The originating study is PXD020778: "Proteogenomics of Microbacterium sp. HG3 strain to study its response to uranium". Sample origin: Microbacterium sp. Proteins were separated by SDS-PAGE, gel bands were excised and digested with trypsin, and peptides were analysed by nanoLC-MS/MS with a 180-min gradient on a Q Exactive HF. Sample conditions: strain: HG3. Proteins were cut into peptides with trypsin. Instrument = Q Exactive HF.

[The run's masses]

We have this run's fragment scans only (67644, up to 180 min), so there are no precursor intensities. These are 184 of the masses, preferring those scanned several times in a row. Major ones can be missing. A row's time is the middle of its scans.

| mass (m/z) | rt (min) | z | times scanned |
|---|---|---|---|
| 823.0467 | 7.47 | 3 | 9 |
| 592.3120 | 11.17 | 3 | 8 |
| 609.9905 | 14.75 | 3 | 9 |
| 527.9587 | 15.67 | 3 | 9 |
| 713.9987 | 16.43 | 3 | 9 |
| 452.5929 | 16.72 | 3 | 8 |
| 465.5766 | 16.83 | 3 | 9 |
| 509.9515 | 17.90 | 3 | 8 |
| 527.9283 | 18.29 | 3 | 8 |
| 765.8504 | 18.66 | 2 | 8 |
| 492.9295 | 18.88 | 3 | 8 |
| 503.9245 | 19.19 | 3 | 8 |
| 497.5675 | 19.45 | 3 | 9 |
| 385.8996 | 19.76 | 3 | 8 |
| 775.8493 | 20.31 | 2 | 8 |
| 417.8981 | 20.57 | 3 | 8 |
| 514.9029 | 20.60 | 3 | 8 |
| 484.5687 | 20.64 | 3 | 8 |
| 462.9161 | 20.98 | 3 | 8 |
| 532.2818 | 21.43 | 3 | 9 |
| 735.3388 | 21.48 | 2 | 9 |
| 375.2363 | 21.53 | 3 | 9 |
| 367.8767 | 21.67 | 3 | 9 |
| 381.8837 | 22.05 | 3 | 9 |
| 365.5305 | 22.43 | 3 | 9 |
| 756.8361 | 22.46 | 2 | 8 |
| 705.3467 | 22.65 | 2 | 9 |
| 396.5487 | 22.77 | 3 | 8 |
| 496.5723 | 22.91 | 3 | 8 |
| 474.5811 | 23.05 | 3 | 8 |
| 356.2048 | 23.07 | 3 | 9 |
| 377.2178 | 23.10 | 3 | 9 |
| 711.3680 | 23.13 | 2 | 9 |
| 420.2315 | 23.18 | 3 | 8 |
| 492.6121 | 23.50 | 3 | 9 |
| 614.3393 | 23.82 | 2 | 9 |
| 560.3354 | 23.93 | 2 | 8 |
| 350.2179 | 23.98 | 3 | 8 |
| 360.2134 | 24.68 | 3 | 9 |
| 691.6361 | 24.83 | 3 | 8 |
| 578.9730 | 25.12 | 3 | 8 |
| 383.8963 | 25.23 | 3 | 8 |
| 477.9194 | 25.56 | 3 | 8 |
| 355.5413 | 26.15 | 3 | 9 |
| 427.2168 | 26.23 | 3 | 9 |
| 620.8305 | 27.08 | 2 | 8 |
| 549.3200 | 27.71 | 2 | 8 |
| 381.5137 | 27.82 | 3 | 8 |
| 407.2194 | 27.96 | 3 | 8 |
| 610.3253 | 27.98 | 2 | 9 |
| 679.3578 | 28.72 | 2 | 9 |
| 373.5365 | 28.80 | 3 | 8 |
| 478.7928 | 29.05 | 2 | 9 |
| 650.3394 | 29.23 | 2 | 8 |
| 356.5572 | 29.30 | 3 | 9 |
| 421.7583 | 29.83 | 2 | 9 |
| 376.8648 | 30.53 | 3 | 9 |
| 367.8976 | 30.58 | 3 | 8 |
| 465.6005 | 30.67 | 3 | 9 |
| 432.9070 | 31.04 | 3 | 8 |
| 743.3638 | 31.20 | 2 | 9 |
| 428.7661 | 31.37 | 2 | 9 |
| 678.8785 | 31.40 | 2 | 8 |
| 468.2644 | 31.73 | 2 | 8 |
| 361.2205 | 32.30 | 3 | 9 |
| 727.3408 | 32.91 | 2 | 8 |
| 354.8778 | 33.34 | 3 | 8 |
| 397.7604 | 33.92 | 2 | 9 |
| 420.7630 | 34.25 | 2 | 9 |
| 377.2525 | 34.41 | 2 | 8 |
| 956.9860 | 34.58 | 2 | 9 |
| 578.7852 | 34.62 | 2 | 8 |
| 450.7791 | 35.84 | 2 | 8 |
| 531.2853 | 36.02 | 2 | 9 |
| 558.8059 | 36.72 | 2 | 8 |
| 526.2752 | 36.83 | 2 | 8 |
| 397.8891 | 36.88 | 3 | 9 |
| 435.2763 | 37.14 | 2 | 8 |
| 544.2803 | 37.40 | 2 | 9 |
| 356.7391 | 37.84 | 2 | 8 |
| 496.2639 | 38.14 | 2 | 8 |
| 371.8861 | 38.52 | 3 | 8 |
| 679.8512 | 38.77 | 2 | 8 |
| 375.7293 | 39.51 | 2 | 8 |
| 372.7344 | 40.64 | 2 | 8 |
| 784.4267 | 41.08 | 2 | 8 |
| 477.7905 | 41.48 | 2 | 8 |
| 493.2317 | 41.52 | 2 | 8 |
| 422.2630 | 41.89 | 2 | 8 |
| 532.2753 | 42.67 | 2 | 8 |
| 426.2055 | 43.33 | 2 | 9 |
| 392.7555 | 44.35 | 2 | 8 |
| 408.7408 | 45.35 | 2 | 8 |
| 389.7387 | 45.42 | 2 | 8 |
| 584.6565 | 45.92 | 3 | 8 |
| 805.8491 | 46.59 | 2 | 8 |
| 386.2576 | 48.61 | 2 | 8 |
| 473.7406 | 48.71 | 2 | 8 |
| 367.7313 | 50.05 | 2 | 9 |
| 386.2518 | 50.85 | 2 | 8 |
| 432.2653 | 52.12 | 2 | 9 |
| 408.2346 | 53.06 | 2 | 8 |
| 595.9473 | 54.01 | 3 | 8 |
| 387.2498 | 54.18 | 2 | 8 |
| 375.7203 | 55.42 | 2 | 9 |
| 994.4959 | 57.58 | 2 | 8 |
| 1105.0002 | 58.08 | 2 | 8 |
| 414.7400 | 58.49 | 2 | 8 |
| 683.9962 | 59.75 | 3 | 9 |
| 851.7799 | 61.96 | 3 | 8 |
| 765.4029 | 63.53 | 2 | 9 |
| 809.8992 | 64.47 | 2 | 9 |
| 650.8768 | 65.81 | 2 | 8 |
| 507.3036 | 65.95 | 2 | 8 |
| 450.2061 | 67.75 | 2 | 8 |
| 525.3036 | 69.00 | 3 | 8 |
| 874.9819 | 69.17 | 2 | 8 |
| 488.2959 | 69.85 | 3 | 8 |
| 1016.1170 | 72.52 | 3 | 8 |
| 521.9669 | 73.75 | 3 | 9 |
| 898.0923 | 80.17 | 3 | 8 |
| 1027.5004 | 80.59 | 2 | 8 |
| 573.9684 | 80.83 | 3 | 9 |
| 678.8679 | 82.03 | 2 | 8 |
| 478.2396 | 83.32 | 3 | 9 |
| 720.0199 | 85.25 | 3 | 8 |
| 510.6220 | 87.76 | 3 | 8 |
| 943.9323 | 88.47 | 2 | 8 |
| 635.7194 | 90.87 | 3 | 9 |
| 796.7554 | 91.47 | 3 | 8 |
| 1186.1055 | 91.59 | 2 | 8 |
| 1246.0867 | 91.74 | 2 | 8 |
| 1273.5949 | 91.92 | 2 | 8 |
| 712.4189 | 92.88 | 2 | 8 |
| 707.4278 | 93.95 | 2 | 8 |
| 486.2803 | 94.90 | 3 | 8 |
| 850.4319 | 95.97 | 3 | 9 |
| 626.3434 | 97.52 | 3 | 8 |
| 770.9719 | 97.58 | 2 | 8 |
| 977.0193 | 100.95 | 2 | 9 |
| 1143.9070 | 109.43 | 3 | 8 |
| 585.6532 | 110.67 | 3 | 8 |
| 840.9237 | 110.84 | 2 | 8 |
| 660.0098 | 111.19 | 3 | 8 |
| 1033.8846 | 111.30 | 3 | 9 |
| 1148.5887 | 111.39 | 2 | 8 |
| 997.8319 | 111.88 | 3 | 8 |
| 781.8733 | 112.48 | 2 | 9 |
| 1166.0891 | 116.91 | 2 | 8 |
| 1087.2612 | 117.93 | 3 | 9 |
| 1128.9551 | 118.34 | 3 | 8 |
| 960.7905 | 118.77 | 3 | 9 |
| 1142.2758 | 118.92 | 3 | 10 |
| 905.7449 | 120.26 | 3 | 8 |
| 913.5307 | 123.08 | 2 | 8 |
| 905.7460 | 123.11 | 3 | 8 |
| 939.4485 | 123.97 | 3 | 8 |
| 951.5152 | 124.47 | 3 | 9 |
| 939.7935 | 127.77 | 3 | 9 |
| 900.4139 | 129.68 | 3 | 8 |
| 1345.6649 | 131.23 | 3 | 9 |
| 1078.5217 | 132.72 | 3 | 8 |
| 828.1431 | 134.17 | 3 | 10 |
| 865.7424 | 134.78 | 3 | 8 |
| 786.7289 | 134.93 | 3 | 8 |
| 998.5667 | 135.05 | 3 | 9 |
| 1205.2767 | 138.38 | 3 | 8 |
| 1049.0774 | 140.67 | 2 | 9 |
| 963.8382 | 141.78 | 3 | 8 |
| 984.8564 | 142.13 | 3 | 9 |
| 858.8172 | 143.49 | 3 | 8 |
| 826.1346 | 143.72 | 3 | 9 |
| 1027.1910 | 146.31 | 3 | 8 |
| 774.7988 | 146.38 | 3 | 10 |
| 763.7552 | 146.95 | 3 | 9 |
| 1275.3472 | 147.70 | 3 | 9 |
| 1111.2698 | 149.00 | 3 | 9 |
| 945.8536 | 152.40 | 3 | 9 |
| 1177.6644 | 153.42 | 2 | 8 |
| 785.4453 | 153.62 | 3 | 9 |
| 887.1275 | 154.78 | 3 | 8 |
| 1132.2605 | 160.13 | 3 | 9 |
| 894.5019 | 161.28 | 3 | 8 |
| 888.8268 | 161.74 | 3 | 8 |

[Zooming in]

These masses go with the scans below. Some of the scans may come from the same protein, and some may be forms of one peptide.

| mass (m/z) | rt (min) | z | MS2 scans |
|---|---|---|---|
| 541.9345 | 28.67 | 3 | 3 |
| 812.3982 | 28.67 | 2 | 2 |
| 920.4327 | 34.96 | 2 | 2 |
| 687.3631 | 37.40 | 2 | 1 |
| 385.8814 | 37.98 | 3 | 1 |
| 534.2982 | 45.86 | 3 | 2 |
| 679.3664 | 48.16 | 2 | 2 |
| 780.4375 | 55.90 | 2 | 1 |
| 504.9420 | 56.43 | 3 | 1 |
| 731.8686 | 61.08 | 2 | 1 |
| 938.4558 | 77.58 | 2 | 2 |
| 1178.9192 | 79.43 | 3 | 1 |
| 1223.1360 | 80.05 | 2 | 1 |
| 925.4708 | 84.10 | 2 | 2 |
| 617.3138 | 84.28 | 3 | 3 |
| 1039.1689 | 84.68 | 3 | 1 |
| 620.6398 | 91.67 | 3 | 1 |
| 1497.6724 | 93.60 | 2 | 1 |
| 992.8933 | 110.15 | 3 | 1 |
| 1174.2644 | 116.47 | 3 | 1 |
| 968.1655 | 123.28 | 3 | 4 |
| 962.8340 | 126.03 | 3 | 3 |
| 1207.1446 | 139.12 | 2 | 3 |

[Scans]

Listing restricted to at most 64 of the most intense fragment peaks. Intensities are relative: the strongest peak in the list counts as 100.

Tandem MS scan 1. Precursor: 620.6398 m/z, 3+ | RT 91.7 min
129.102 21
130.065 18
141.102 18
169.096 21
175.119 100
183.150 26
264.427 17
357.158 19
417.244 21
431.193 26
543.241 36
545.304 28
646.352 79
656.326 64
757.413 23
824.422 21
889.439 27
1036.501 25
Peptide candidates: {"IPGMAWPAFDQTQLER": "probable"}
Protein: Dipeptidase (MLI01_10630, A0A4Y4B359, Microbacterium maritypicum)
Ion assignments: int PA-CO 141.102, int PA 169.096, y1 175.119, a2 183.150, int PGMA 357.158, y3 417.244, int PAFD 431.193, int PGMAW 543.241, y4 545.304, y5 646.352, b6 656.326, b8 824.422, y7 889.439, y8 1036.501

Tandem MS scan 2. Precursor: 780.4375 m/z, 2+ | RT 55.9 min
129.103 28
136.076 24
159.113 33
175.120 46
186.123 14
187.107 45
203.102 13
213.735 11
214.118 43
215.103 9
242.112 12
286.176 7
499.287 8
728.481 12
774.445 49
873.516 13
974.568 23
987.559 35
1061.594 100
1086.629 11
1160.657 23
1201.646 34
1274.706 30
Peptide candidates: {"SVVNVSTVGTSQIIR": "probable"}
Protein: Apolipoprotein N-acyltransferase (lnt, A0ACD4BBE1, Microbacterium maritypicum)
Ion assignments: a2 159.113, y1 175.120, int VN-CO 186.123, b2 187.107, int VN 214.118, b3 286.176, b5 499.287, y7 774.445, y8 873.516, y9 974.568, y10 1061.594, y11 1160.657, y12 1274.706

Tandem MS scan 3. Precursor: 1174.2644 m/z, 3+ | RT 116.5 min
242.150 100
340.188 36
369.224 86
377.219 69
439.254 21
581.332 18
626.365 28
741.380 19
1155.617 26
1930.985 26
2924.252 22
Peptide candidates: {"ALGYPEIVIDGAEFDPQLHEAVSVVEDASVPPR selected as M+1": "possible", "ALGYPEIVIDGAEFDPQ[+0.9840]LHEAVSVVEDASVPPR": "unlikely"}
The extra dalton could be deamidation or an isotope peak.
Protein: Protein GrpE (grpE_1, A0A4Y4B639, Microbacterium maritypicum), if the peptide is right
Ion assignments (first sequence): b3 242.150, int PEI 340.188, y3 369.224, int PEIV 439.254, y6 626.365, y7 741.380, y11 1155.617

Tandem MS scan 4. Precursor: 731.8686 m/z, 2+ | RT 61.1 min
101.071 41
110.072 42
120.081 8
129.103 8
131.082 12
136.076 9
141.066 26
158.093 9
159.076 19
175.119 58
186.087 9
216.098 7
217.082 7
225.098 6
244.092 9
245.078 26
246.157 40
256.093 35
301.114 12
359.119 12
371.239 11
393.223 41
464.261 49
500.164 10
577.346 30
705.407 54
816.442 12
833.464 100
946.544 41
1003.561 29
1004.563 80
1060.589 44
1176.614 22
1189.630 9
Peptide candidates: {"GTDENLQQLAFAR": "confident"}
Protein: Apolipoprotein N-acyltransferase (lnt, A0ACD4BBE1, Microbacterium maritypicum)
Ion assignments: immonium Q 101.071, immonium F 120.081, a2 131.082, b2-H2O 141.066, y1-NH3 158.093, b2 159.076, y1 175.119, int EN-CO 216.098, int TD 217.082, int EN 244.092, int DE 245.078, y2 246.157, b3-H2O 256.093, int DEN 359.119, y3 393.223, y4 464.261, b5-NH3 500.164, y5 577.346, y6 705.407, y7-NH3 816.442, y7 833.464, y8 946.544, y9 1060.589, y10 1189.630

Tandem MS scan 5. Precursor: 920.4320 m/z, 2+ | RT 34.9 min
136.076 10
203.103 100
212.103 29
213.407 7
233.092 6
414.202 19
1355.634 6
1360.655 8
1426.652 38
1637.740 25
Peptide candidates: {"YNPDSGPRPIEEAPNPS": "possible"}
Ion assignments: immonium Y 136.076, y2 203.103, int NP 212.103, y4 414.202, b12 1355.634, b13 1426.652, b15 1637.740

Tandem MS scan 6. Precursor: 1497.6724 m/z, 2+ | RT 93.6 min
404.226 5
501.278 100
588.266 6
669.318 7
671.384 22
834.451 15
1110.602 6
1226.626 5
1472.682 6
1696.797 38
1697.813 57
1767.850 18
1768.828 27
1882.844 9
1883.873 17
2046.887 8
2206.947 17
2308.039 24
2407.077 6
Peptide candidates: {"GVGDSTAVTC[+57.0215]YDAPQMDDYLYGIPSAAR selected as M+1": "likely", "GVGDSTAVTC[+57.0215]YDAPQ[+0.9840]MDDYLYGIPSAAR": "unlikely"}
The extra dalton could be deamidation or an isotope peak.
Ion assignments (first sequence): y4 404.226, y5 501.278, b7 588.266, b8-H2O 669.318, y7 671.384, y8 834.451, y10 1110.602, y15 1696.797, y15 iso1 1697.813, y16 1767.850, y17 1882.844

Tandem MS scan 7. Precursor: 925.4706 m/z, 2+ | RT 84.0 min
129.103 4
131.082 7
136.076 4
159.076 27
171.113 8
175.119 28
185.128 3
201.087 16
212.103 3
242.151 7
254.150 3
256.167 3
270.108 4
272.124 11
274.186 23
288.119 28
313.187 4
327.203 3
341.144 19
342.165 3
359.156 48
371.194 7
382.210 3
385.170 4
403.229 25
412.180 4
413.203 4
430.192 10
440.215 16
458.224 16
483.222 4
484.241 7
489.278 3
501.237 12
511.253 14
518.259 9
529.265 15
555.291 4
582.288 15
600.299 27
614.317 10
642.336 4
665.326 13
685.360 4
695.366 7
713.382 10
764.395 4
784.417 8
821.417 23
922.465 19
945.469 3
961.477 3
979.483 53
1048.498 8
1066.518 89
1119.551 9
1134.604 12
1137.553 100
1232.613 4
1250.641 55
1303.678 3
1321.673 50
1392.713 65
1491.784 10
Peptide candidates: {"SAEAVAALASGTGVFDEVR": "confident"}
Protein: Dipeptidase (MLI01_10630, A0A4Y4B359, Microbacterium maritypicum)
Ion assignments: a2 131.082, b2 159.076, int AV 171.113, y1 175.119, int AL 185.128, int AE 201.087, int AVA 242.151, int AAL 256.167, b3-H2O 270.108, int AEA 272.124, y2 274.186, b3 288.119, int AVAA 313.187, int AALA 327.203, b4-H2O 341.144, b4 359.156, int AEAV 371.194, y3 403.229, b5-H2O 440.215, b5 458.224, y4-NH3 501.237, b6-H2O 511.253, y4 518.259, b6 529.265, b7-H2O 582.288, b7 600.299, y5 665.326, b8-H2O 695.366, b8 713.382, y6 764.395, b9 784.417, y7 821.417, y8 922.465, y9-H2O 961.477, y9 979.483, y10-H2O 1048.498, y10 1066.518, y11-H2O 1119.551, y11 1137.553, y12-H2O 1232.613, y12 1250.641, y13-H2O 1303.678, y13 1321.673, y14 1392.713, y15 1491.784

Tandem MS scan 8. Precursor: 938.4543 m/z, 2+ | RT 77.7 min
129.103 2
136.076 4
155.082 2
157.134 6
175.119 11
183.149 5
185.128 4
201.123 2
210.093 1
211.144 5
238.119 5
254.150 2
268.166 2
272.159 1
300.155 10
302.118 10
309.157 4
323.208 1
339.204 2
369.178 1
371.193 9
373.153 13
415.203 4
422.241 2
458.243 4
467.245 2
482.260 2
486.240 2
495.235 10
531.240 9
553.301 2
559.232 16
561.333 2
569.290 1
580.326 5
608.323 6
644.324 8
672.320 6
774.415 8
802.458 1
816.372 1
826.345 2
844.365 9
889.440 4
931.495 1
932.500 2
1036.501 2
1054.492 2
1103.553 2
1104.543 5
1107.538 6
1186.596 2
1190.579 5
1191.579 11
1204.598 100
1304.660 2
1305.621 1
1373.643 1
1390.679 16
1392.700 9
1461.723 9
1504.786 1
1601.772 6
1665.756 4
Relative to scan 1, the neutral mass is about 16.00 Da heavier. Shared peaks include scan 1's y1, y7 and y8. Moved by the same mass: scan 1's b6 to 672.320.
Peptide candidates: {"IPGM[+15.9949]AWPAFDQTQLER": "confident"}
Protein: Dipeptidase (MLI01_10630, A0A4Y4B359, Microbacterium maritypicum)
Ion assignments: int PG 155.082, y1 175.119, a2 183.149, b2 211.144, b3 268.166, int PGM[+15.9949] 302.118, int QLE 371.193, int PGM[+15.9949]A 373.153, b4 415.203, b5-CH4SO 422.241, a5 458.243, b5 486.240, int PGM[+15.9949]AW 559.232, b6-CH4SO 608.323, a6 644.324, b6 672.320, y6 774.415, y7 889.440, y8 1036.501, y9 1107.538, y10-H2O 1186.596, y10 1204.598, y11-NH3 1373.643, y11 1390.679, y12 1461.723, y14-CH4SO 1601.772, y14 1665.756

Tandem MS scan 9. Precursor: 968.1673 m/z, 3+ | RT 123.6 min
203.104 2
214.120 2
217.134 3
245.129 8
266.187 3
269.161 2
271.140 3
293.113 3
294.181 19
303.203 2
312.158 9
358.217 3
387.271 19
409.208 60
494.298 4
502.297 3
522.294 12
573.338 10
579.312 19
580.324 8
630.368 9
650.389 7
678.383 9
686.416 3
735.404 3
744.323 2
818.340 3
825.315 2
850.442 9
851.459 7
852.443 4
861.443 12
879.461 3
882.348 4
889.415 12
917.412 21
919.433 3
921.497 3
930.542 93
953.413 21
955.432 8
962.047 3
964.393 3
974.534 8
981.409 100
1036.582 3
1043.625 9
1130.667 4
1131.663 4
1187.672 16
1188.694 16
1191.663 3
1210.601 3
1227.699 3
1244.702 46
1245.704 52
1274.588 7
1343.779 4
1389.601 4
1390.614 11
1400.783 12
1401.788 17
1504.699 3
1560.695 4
Peptide candidates: {"DAM[+15.9949]RDGYGVPPVDLGVGGSIPFIADLVR": "confident"}
Protein: Dipeptidase (MLI01_10630, A0A4Y4B359, Microbacterium maritypicum)
Ion assignments: int GVG 214.120, int PF-CO 217.134, int PF 245.129, int GVGG 271.140, int VPP 294.181, int PVD 312.158, y3 387.271, int PPVD 409.208, y4 502.297, int PPVDL 522.294, y5 573.338, int PPVDLG 579.312, y6 686.416, b8-CH4SO 818.340, b7 825.315, b8 882.348, b9-CH4SO 917.412, y8 930.542, a9 953.413, b9-NH3 964.393, b9 981.409, y9 1043.625, y10 1130.667, y10 iso1 1131.663, y11 1187.672, y12 1244.702, y12 iso1 1245.704, b12 1274.588, y13 1343.779, b13 1389.601, y14 1400.783, y14 iso1 1401.788

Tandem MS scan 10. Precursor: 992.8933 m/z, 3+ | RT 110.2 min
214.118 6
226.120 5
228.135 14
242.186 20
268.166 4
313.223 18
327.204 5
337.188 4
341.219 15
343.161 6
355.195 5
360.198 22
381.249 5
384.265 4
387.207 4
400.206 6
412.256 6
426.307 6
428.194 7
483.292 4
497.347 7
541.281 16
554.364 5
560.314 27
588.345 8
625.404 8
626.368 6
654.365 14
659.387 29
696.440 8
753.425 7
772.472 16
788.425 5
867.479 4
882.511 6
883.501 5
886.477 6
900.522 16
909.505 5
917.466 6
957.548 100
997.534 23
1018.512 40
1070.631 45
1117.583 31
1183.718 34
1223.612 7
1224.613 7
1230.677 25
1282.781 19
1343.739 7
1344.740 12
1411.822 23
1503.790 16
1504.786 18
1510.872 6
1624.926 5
Peptide candidates: {"LKAIAGAAGEDPEKNVEVLIGQLVSIGGAR selected as M+1": "confident"}
Ion assignments: int NV 214.118, int IGG 228.135, b2 242.186, b3 313.223, int PEK-H2O 337.188, int QLV 341.219, int NVE 343.161, int PEK 355.195, y4 360.198, int LIGQ 412.256, b4 426.307, b5 497.347, b6 554.364, y6 560.314, b7 625.404, y7 659.387, b8 696.440, y8 772.472, b10 882.511, y9-NH3 883.501, y9 900.522, y10 957.548, b11 997.534, y11 1070.631, y12 1183.718, b13 1223.612, b13 iso1 1224.613, y13 1282.781, y14 1411.822, y15 1510.872, y16 1624.926

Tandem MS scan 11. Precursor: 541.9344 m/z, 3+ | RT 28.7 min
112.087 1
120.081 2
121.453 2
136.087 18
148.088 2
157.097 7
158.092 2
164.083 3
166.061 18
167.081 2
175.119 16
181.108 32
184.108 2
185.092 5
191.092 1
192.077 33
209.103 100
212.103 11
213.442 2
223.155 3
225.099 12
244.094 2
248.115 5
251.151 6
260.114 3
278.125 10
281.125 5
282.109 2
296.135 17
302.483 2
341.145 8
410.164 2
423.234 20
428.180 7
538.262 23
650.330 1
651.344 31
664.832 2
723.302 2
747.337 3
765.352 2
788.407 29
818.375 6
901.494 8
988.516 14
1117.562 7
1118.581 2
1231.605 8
Peptide candidates: {"AHSPNESLHLDTFR": "confident"}
Protein: Dipeptidase (MLI01_10630, A0A4Y4B359, Microbacterium maritypicum)
Ion assignments: immonium R-NH3 112.087, immonium F 120.081, int SP-CO 157.097, y1-NH3 158.092, int SP-H2O 167.081, y1 175.119, a2 181.108, int PN-CO 184.108, int SP 185.092, b2-H2O 191.092, b2 209.103, int PN 212.103, int LH-CO 223.155, int HS 225.099, int NE 244.094, int LH 251.151, b3-H2O 278.125, b3 296.135, int PNE 341.145, y3 423.234, int SPNE 428.180, y4 538.262, y5 651.344, y11++ 664.832, b7 723.302, y6 788.407, b8-H2O 818.375, y7 901.494, y8 988.516, y9 1117.562, y10 1231.605

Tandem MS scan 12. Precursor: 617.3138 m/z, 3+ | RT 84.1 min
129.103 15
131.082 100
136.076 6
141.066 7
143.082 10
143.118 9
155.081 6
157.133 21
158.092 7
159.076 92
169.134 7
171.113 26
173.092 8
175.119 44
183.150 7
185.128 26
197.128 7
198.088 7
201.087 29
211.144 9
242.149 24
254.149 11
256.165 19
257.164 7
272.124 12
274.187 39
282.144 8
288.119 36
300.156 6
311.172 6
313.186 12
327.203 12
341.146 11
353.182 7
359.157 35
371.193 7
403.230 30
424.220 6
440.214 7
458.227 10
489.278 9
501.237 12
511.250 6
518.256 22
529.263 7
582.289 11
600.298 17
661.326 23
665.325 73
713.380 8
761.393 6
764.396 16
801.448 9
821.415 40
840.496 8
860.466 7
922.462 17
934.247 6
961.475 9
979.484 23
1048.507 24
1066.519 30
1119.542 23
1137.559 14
Same neutral mass as scan 7, at another charge and at about the same time. The peaks in common include that scan's y4, y5, y6, y7, y8, y9, y10 and y11.
Peptide candidates: {"SAEAVAALASGTGVFDEVR": "confident"}
Protein: Dipeptidase (MLI01_10630, A0A4Y4B359, Microbacterium maritypicum)
Ion assignments: a2 131.082, b2-H2O 141.066, int AA 143.082, int AV-CO 143.118, int AL-CO 157.133, y1-NH3 158.092, b2 159.076, int AV 171.113, int AE-CO 173.092, y1 175.119, int AL 185.128, int AE 201.087, int AVA 242.149, int AAL 256.165, y2-NH3 257.164, int AEA 272.124, y2 274.187, int EAV-H2O 282.144, b3 288.119, int EAV 300.156, int AVAA 313.186, int AALA 327.203, b4-H2O 341.146, b4 359.157, int AEAV 371.193, y3 403.230, b5-H2O 440.214, b5 458.227, b6-H2O 511.250, y4 518.256, b6 529.263, b7-H2O 582.289, b7 600.298, y5 665.325, b8 713.380, y6 764.396, y7 821.415, y8 922.462, y9-H2O 961.475, y9 979.484, y10-H2O 1048.507, y10 1066.519, y11-H2O 1119.542, y11 1137.559

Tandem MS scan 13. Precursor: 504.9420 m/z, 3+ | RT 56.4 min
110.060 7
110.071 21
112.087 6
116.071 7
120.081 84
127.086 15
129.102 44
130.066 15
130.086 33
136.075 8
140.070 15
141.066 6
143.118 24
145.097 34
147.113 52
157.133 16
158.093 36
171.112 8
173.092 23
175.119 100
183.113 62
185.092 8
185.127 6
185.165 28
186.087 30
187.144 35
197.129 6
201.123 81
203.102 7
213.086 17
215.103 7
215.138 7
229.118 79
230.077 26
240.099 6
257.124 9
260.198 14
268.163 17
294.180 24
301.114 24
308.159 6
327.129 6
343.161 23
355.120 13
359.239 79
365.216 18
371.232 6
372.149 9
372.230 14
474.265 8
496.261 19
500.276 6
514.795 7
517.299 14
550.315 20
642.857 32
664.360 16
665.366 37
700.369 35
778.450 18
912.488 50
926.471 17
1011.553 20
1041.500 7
Peptide candidates: {"LDNAAVGELRDLAR": "confident"}
Ion assignments: immonium R-NH3 112.087, y1-NH3 158.093, y1 175.119, a2 201.123, b2 229.118, int NAA 257.124, int DNA 301.114, b3 343.161, y3 359.239, int DNAA 372.149, y6++ 372.230, y4 474.265, y9++ 514.795, y10++ 550.315, y12++ 642.857, y13++ 700.369, y8-NH3 912.488, y9-NH3 1011.553

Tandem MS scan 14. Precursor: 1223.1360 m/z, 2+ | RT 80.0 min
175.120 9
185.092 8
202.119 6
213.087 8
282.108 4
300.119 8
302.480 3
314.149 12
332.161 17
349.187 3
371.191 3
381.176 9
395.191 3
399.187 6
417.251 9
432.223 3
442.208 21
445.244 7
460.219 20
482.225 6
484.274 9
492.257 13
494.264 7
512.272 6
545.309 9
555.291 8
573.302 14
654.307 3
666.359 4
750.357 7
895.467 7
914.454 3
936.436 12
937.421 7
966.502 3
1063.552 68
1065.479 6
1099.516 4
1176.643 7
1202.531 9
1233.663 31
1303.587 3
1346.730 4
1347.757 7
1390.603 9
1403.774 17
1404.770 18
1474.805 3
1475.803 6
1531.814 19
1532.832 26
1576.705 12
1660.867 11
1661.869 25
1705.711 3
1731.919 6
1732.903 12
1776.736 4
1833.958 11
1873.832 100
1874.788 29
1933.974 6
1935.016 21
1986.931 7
Peptide candidates: {"LPDSVTTAEGAGIGIPAGTAYQSLR": "confident"}
Ion assignments: y1 175.120, int PDS-H2O 282.108, int PDS 300.119, b4-H2O 395.191, int PDSV 399.187, b5-H2O 494.264, b5 512.272, y5 666.359, y8 895.467, b9 914.454, y9 966.502, y10 1063.552, b12 1099.516, y11 1176.643, y12 1233.663, y13 1346.730, y14 1403.774, y14 iso1 1404.770, y15 1474.805, y16 1531.814, y17 1660.867, y18 1731.919
Probable co-eluting peptide: GAPSFIPAEWSTHEWSGNPYGR [z=2] - b5 460.219, y4 492.257, b6 573.302, y7 750.357, y8 936.436, y9 1065.479, y10 1202.531, y11 1303.587, y13 1576.705, y16 1873.832

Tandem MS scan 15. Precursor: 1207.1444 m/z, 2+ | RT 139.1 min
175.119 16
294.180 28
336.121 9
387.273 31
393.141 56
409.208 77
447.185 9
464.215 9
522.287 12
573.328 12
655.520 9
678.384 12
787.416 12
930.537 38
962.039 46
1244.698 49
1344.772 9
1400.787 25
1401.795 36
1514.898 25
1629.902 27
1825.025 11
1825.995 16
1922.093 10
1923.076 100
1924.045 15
Relative to scan 9, this peptide measures about 489.21 Da lighter. Recurring here: scan 9's y3, y5, y8, y12 and y14. Shifted by that mass: scan 9's b8 to 393.141 (b4 here).
Peptide candidates: {"DGYGVPPVDLGVGGSIPFIADLVR": "probable"}
Protein: Dipeptidase (MLI01_10630, A0A4Y4B359, Microbacterium maritypicum)
Ion assignments: y1 175.119, int VPP 294.180, b3 336.121, y3 387.273, b4 393.141, int PPVD 409.208, y5 573.328, y8 930.537, y12 1244.698, y14 1400.787, y14 iso1 1401.795, y18 1825.025, y19 1922.093

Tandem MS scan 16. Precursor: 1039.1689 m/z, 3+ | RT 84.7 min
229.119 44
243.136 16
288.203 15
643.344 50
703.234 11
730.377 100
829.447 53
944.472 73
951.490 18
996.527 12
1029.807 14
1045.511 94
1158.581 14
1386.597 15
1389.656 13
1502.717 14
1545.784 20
Peptide candidates: {"VEEQNEDTRAVDLLNDDLTDVSPEEIR selected as M+1": "probable"}
Protein: Protein GrpE (grpE_1, A0A4Y4B639, Microbacterium maritypicum)
Ion assignments: b2 229.119, int EI 243.136, y2 288.203, y5 643.344, y6 730.377, y7 829.447, y8 944.472, y9 1045.511, y10 1158.581, b12 1386.597, y13 1502.717

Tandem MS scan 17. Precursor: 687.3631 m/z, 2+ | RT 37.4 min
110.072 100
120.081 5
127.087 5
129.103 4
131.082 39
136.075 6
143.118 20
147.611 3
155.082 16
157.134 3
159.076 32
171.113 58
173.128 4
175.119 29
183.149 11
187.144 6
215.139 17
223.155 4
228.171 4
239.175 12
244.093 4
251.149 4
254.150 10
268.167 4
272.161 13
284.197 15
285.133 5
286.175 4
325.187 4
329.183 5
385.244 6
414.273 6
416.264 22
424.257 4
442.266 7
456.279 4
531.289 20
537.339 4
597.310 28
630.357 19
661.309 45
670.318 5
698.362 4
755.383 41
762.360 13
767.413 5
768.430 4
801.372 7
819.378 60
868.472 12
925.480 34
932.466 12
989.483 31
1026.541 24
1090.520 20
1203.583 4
Peptide candidates: {"VALTGLGTPNQM[+15.9949]R": "confident"}
Ion assignments: a2 143.118, b2 171.113, y1 175.119, int LTG-H2O 254.150, int ALT-H2O 268.167, int LTG 272.161, b3 284.197, int ALT 286.175, int TGLG 329.183, b4 385.244, a5 414.273, b5-H2O 424.257, b5 442.266, b6-H2O 537.339, y5-CH4SO 597.310, y5 661.309, y6-CH4SO 698.362, y7-CH4SO 755.383, y6 762.360, y7-H2O 801.372, y7 819.378, y9-CH4SO 925.480, y8 932.466, y9 989.483

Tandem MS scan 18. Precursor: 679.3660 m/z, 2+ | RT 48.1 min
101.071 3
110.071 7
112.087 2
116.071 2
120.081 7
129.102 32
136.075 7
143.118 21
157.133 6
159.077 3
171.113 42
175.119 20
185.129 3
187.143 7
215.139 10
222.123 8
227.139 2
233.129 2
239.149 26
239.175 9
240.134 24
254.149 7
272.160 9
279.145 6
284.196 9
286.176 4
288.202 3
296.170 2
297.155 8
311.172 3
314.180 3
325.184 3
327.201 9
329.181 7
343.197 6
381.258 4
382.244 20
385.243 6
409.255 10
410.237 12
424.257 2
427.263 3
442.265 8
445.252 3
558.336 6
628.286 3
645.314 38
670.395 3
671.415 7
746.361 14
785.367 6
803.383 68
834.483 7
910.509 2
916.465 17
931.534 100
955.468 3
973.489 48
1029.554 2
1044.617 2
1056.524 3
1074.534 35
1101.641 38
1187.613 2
Against scan 17, this peptide measures about 15.99 Da lighter. The peaks in common include that scan's b2, b3, b4, b5 and y1. Moved by the same mass: that scan's y5 to 645.314, y6 to 746.361, y7 to 803.383, y8 to 916.465, y9 to 973.489.
Peptide candidates: {"VALTGLGTPNQMR": "confident"}
Ion assignments: immonium Q 101.071, immonium R-NH3 112.087, a2 143.118, int AL-CO 157.133, int TG 159.077, b2 171.113, y1 175.119, int AL 185.129, int LT-CO 187.143, int LT 215.139, int LTG-H2O 254.149, int LTG 272.160, b3 284.196, int ALT 286.176, int TGLG 329.181, int ALTG 343.197, b4 385.243, b5-H2O 424.257, b5 442.265, y5-NH3 628.286, y5 645.314, y6 746.361, y7-H2O 785.367, y7 803.383, y8 916.465, y9-H2O 955.468, y9 973.489, y10-H2O 1056.524, y10 1074.534, y11 1187.613

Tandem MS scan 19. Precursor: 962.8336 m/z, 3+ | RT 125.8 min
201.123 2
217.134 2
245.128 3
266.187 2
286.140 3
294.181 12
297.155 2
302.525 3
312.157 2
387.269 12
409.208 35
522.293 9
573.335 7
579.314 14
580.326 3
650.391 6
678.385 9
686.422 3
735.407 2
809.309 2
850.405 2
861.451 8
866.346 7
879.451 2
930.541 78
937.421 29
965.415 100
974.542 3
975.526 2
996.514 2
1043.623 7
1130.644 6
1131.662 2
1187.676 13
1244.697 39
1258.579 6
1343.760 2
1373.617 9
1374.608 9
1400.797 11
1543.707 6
Compared with scan 9, the neutral mass is about 16.00 Da lighter. Recurring here: scan 9's y6, y8, y9, y10, y11, y12, y13 and y14. Shifted by that mass: scan 9's b7 to 809.309, b8 to 866.346, b9 to 965.415, b12 to 1258.579, b13 to 1373.617.
Peptide candidates: {"DAMRDGYGVPPVDLGVGGSIPFIADLVR": "confident"}
Protein: Dipeptidase (MLI01_10630, A0A4Y4B359, Microbacterium maritypicum)
Ion assignments: int SI 201.123, int PF-CO 217.134, int PF 245.128, int DLG 286.140, int VPP 294.181, int PVD 312.157, y3 387.269, int PPVD 409.208, int PPVDL 522.293, y5 573.335, int PPVDLG 579.314, y6 686.422, b7 809.309, b17++ 850.405, b8 866.346, y8 930.541, a9 937.421, b9 965.415, y9 1043.623, y10 1130.644, y11 1187.676, y12 1244.697, b12 1258.579, y13 1343.760, b13 1373.617, y14 1400.797, b15 1543.707

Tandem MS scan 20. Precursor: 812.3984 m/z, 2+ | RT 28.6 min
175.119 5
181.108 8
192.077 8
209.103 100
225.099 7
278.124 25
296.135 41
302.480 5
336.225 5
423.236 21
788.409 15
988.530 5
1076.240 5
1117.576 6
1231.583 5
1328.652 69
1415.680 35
The same neutral mass as scan 11, at another charge and at about the same time. The peaks in common include that scan's b2, b3, y1, y3, y6, y8, y9 and y10.
Peptide candidates: {"AHSPNESLHLDTFR": "confident"}
Protein: Dipeptidase (MLI01_10630, A0A4Y4B359, Microbacterium maritypicum)
Ion assignments: y1 175.119, a2 181.108, b2 209.103, int HS 225.099, b3-H2O 278.124, b3 296.135, y3 423.236, y6 788.409, y8 988.530, y9 1117.576, y10 1231.583, y11 1328.652, y12 1415.680

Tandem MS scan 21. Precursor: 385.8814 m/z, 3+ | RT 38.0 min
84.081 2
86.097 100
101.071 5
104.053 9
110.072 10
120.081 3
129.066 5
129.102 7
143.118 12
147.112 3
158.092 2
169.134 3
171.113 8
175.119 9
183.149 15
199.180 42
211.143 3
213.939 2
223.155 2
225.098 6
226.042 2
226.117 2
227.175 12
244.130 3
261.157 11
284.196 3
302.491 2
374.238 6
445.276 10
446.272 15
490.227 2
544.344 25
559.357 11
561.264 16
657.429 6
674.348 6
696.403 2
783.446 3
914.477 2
Peptide candidates: {"AGIMSHIASIR": "confident"}
Protein: Dipeptidase (MLI01_10630, A0A4Y4B359, Microbacterium maritypicum)
Ion assignments: immonium L/I 86.097, a2 101.071, immonium M 104.053, immonium H 110.072, b2 129.066, int GI-CO 143.118, y1-NH3 158.092, int GI 171.113, y1 175.119, int SH 225.098, y4 446.272, y5 559.357, y7 783.446

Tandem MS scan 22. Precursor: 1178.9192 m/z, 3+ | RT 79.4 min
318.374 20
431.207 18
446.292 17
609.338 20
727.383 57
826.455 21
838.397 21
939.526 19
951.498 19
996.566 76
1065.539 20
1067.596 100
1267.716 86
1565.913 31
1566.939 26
Peptide candidates: {"HASISINDLNNSEDLQDGDQVTVAGLVTSVQHR selected as M+2": "probable"}
Ion assignments: b6 609.338, y6 727.383, y7 826.455, b8 838.397, y8 939.526, b9 951.498, y9 996.566, b10 1065.539, y10 1067.596, y12 1267.716

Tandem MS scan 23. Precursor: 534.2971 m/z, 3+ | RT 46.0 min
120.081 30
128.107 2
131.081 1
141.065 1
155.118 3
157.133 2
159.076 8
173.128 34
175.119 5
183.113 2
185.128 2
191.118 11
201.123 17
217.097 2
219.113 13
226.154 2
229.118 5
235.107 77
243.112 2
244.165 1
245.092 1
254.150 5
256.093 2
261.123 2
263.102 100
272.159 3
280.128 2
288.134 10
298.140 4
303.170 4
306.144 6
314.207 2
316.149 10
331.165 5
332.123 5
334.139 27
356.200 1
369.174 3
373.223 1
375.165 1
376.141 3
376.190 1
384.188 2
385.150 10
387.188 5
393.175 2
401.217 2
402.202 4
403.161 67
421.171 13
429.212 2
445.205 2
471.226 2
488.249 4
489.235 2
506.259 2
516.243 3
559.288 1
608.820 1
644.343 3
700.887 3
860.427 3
Peptide candidates: {"SILAVTRPGFGTPER": "confident"}
Protein: Protein GrpE (grpE_1, A0A4Y4B639, Microbacterium maritypicum)
Ion assignments: immonium F 120.081, a2 173.128, y1 175.119, b2-H2O 183.113, b2 201.123, b3 314.207, y3-NH3 384.188, y3 401.217, y5 559.288, y11++ 608.820, y12++ 644.343, y13++ 700.887, y8 860.427

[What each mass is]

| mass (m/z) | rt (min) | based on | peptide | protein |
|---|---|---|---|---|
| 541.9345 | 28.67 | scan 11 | AHSPNESLHLDTFR | Dipeptidase (A0A4Y4B359) |
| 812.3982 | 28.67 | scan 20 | AHSPNESLHLDTFR | Dipeptidase (A0A4Y4B359) |
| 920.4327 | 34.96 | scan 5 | YNPDSGPRPIEEAPNPS (uncertain) | - |
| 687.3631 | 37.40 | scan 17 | VALTGLGTPNQM[+15.9949]R | - |
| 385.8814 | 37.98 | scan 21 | AGIMSHIASIR | Dipeptidase (A0A4Y4B359) |
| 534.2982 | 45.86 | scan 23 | SILAVTRPGFGTPER | Protein GrpE (A0A4Y4B639) |
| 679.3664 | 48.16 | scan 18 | VALTGLGTPNQMR | - |
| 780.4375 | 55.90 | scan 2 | SVVNVSTVGTSQIIR | lnt |
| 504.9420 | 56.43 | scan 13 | LDNAAVGELRDLAR | - |
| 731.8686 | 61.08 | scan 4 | GTDENLQQLAFAR | lnt |
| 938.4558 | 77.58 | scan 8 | IPGM[+15.9949]AWPAFDQTQLER | Dipeptidase (A0A4Y4B359) |
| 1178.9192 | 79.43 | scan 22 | HASISINDLNNSEDLQDGDQVTVAGLVTSVQHR selected as M+2 | - |
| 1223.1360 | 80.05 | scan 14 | LPDSVTTAEGAGIGIPAGTAYQSLR | - |
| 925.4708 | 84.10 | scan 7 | SAEAVAALASGTGVFDEVR | Dipeptidase (A0A4Y4B359) |
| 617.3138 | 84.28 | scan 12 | SAEAVAALASGTGVFDEVR | Dipeptidase (A0A4Y4B359) |
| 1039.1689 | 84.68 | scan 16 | VEEQNEDTRAVDLLNDDLTDVSPEEIR selected as M+1 | Protein GrpE (A0A4Y4B639) |
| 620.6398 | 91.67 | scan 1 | IPGMAWPAFDQTQLER | Dipeptidase (A0A4Y4B359) |
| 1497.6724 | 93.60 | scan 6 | GVGDSTAVTC[+57.0215]YDAPQMDDYLYGIPSAAR selected as M+1 (uncertain) | - |
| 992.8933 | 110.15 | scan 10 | LKAIAGAAGEDPEKNVEVLIGQLVSIGGAR selected as M+1 | - |
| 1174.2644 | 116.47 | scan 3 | ALGYPEIVIDGAEFDPQLHEAVSVVEDASVPPR selected as M+1 (uncertain) | Protein GrpE (A0A4Y4B639), if the peptide is right |
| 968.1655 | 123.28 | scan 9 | DAM[+15.9949]RDGYGVPPVDLGVGGSIPFIADLVR | Dipeptidase (A0A4Y4B359) |
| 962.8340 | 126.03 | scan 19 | DAMRDGYGVPPVDLGVGGSIPFIADLVR | Dipeptidase (A0A4Y4B359) |
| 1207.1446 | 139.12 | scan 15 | DGYGVPPVDLGVGGSIPFIADLVR | Dipeptidase (A0A4Y4B359) |

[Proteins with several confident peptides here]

- Scans 1, 7, 8, 9, 11, 12, 15, 19, 20 and 21: 6 peptides of Dipeptidase (MLI01_10630, A0A4Y4B359, Microbacterium maritypicum). These scans cover residues 53-87, 158-168, 408-435 and 454-467 of its 485 residues.
- Scans 2 and 4: 2 peptides of Apolipoprotein N-acyltransferase (lnt, A0ACD4BBE1, Microbacterium maritypicum). These scans cover residues 416-428 and 437-451 of its 510 residues.
- Scans 16 and 23: 2 peptides of Protein GrpE (grpE_1, A0A4Y4B639, Microbacterium maritypicum). These scans cover residues 2-28 and 149-163 of its 179 residues. Scan 3 may belong here too.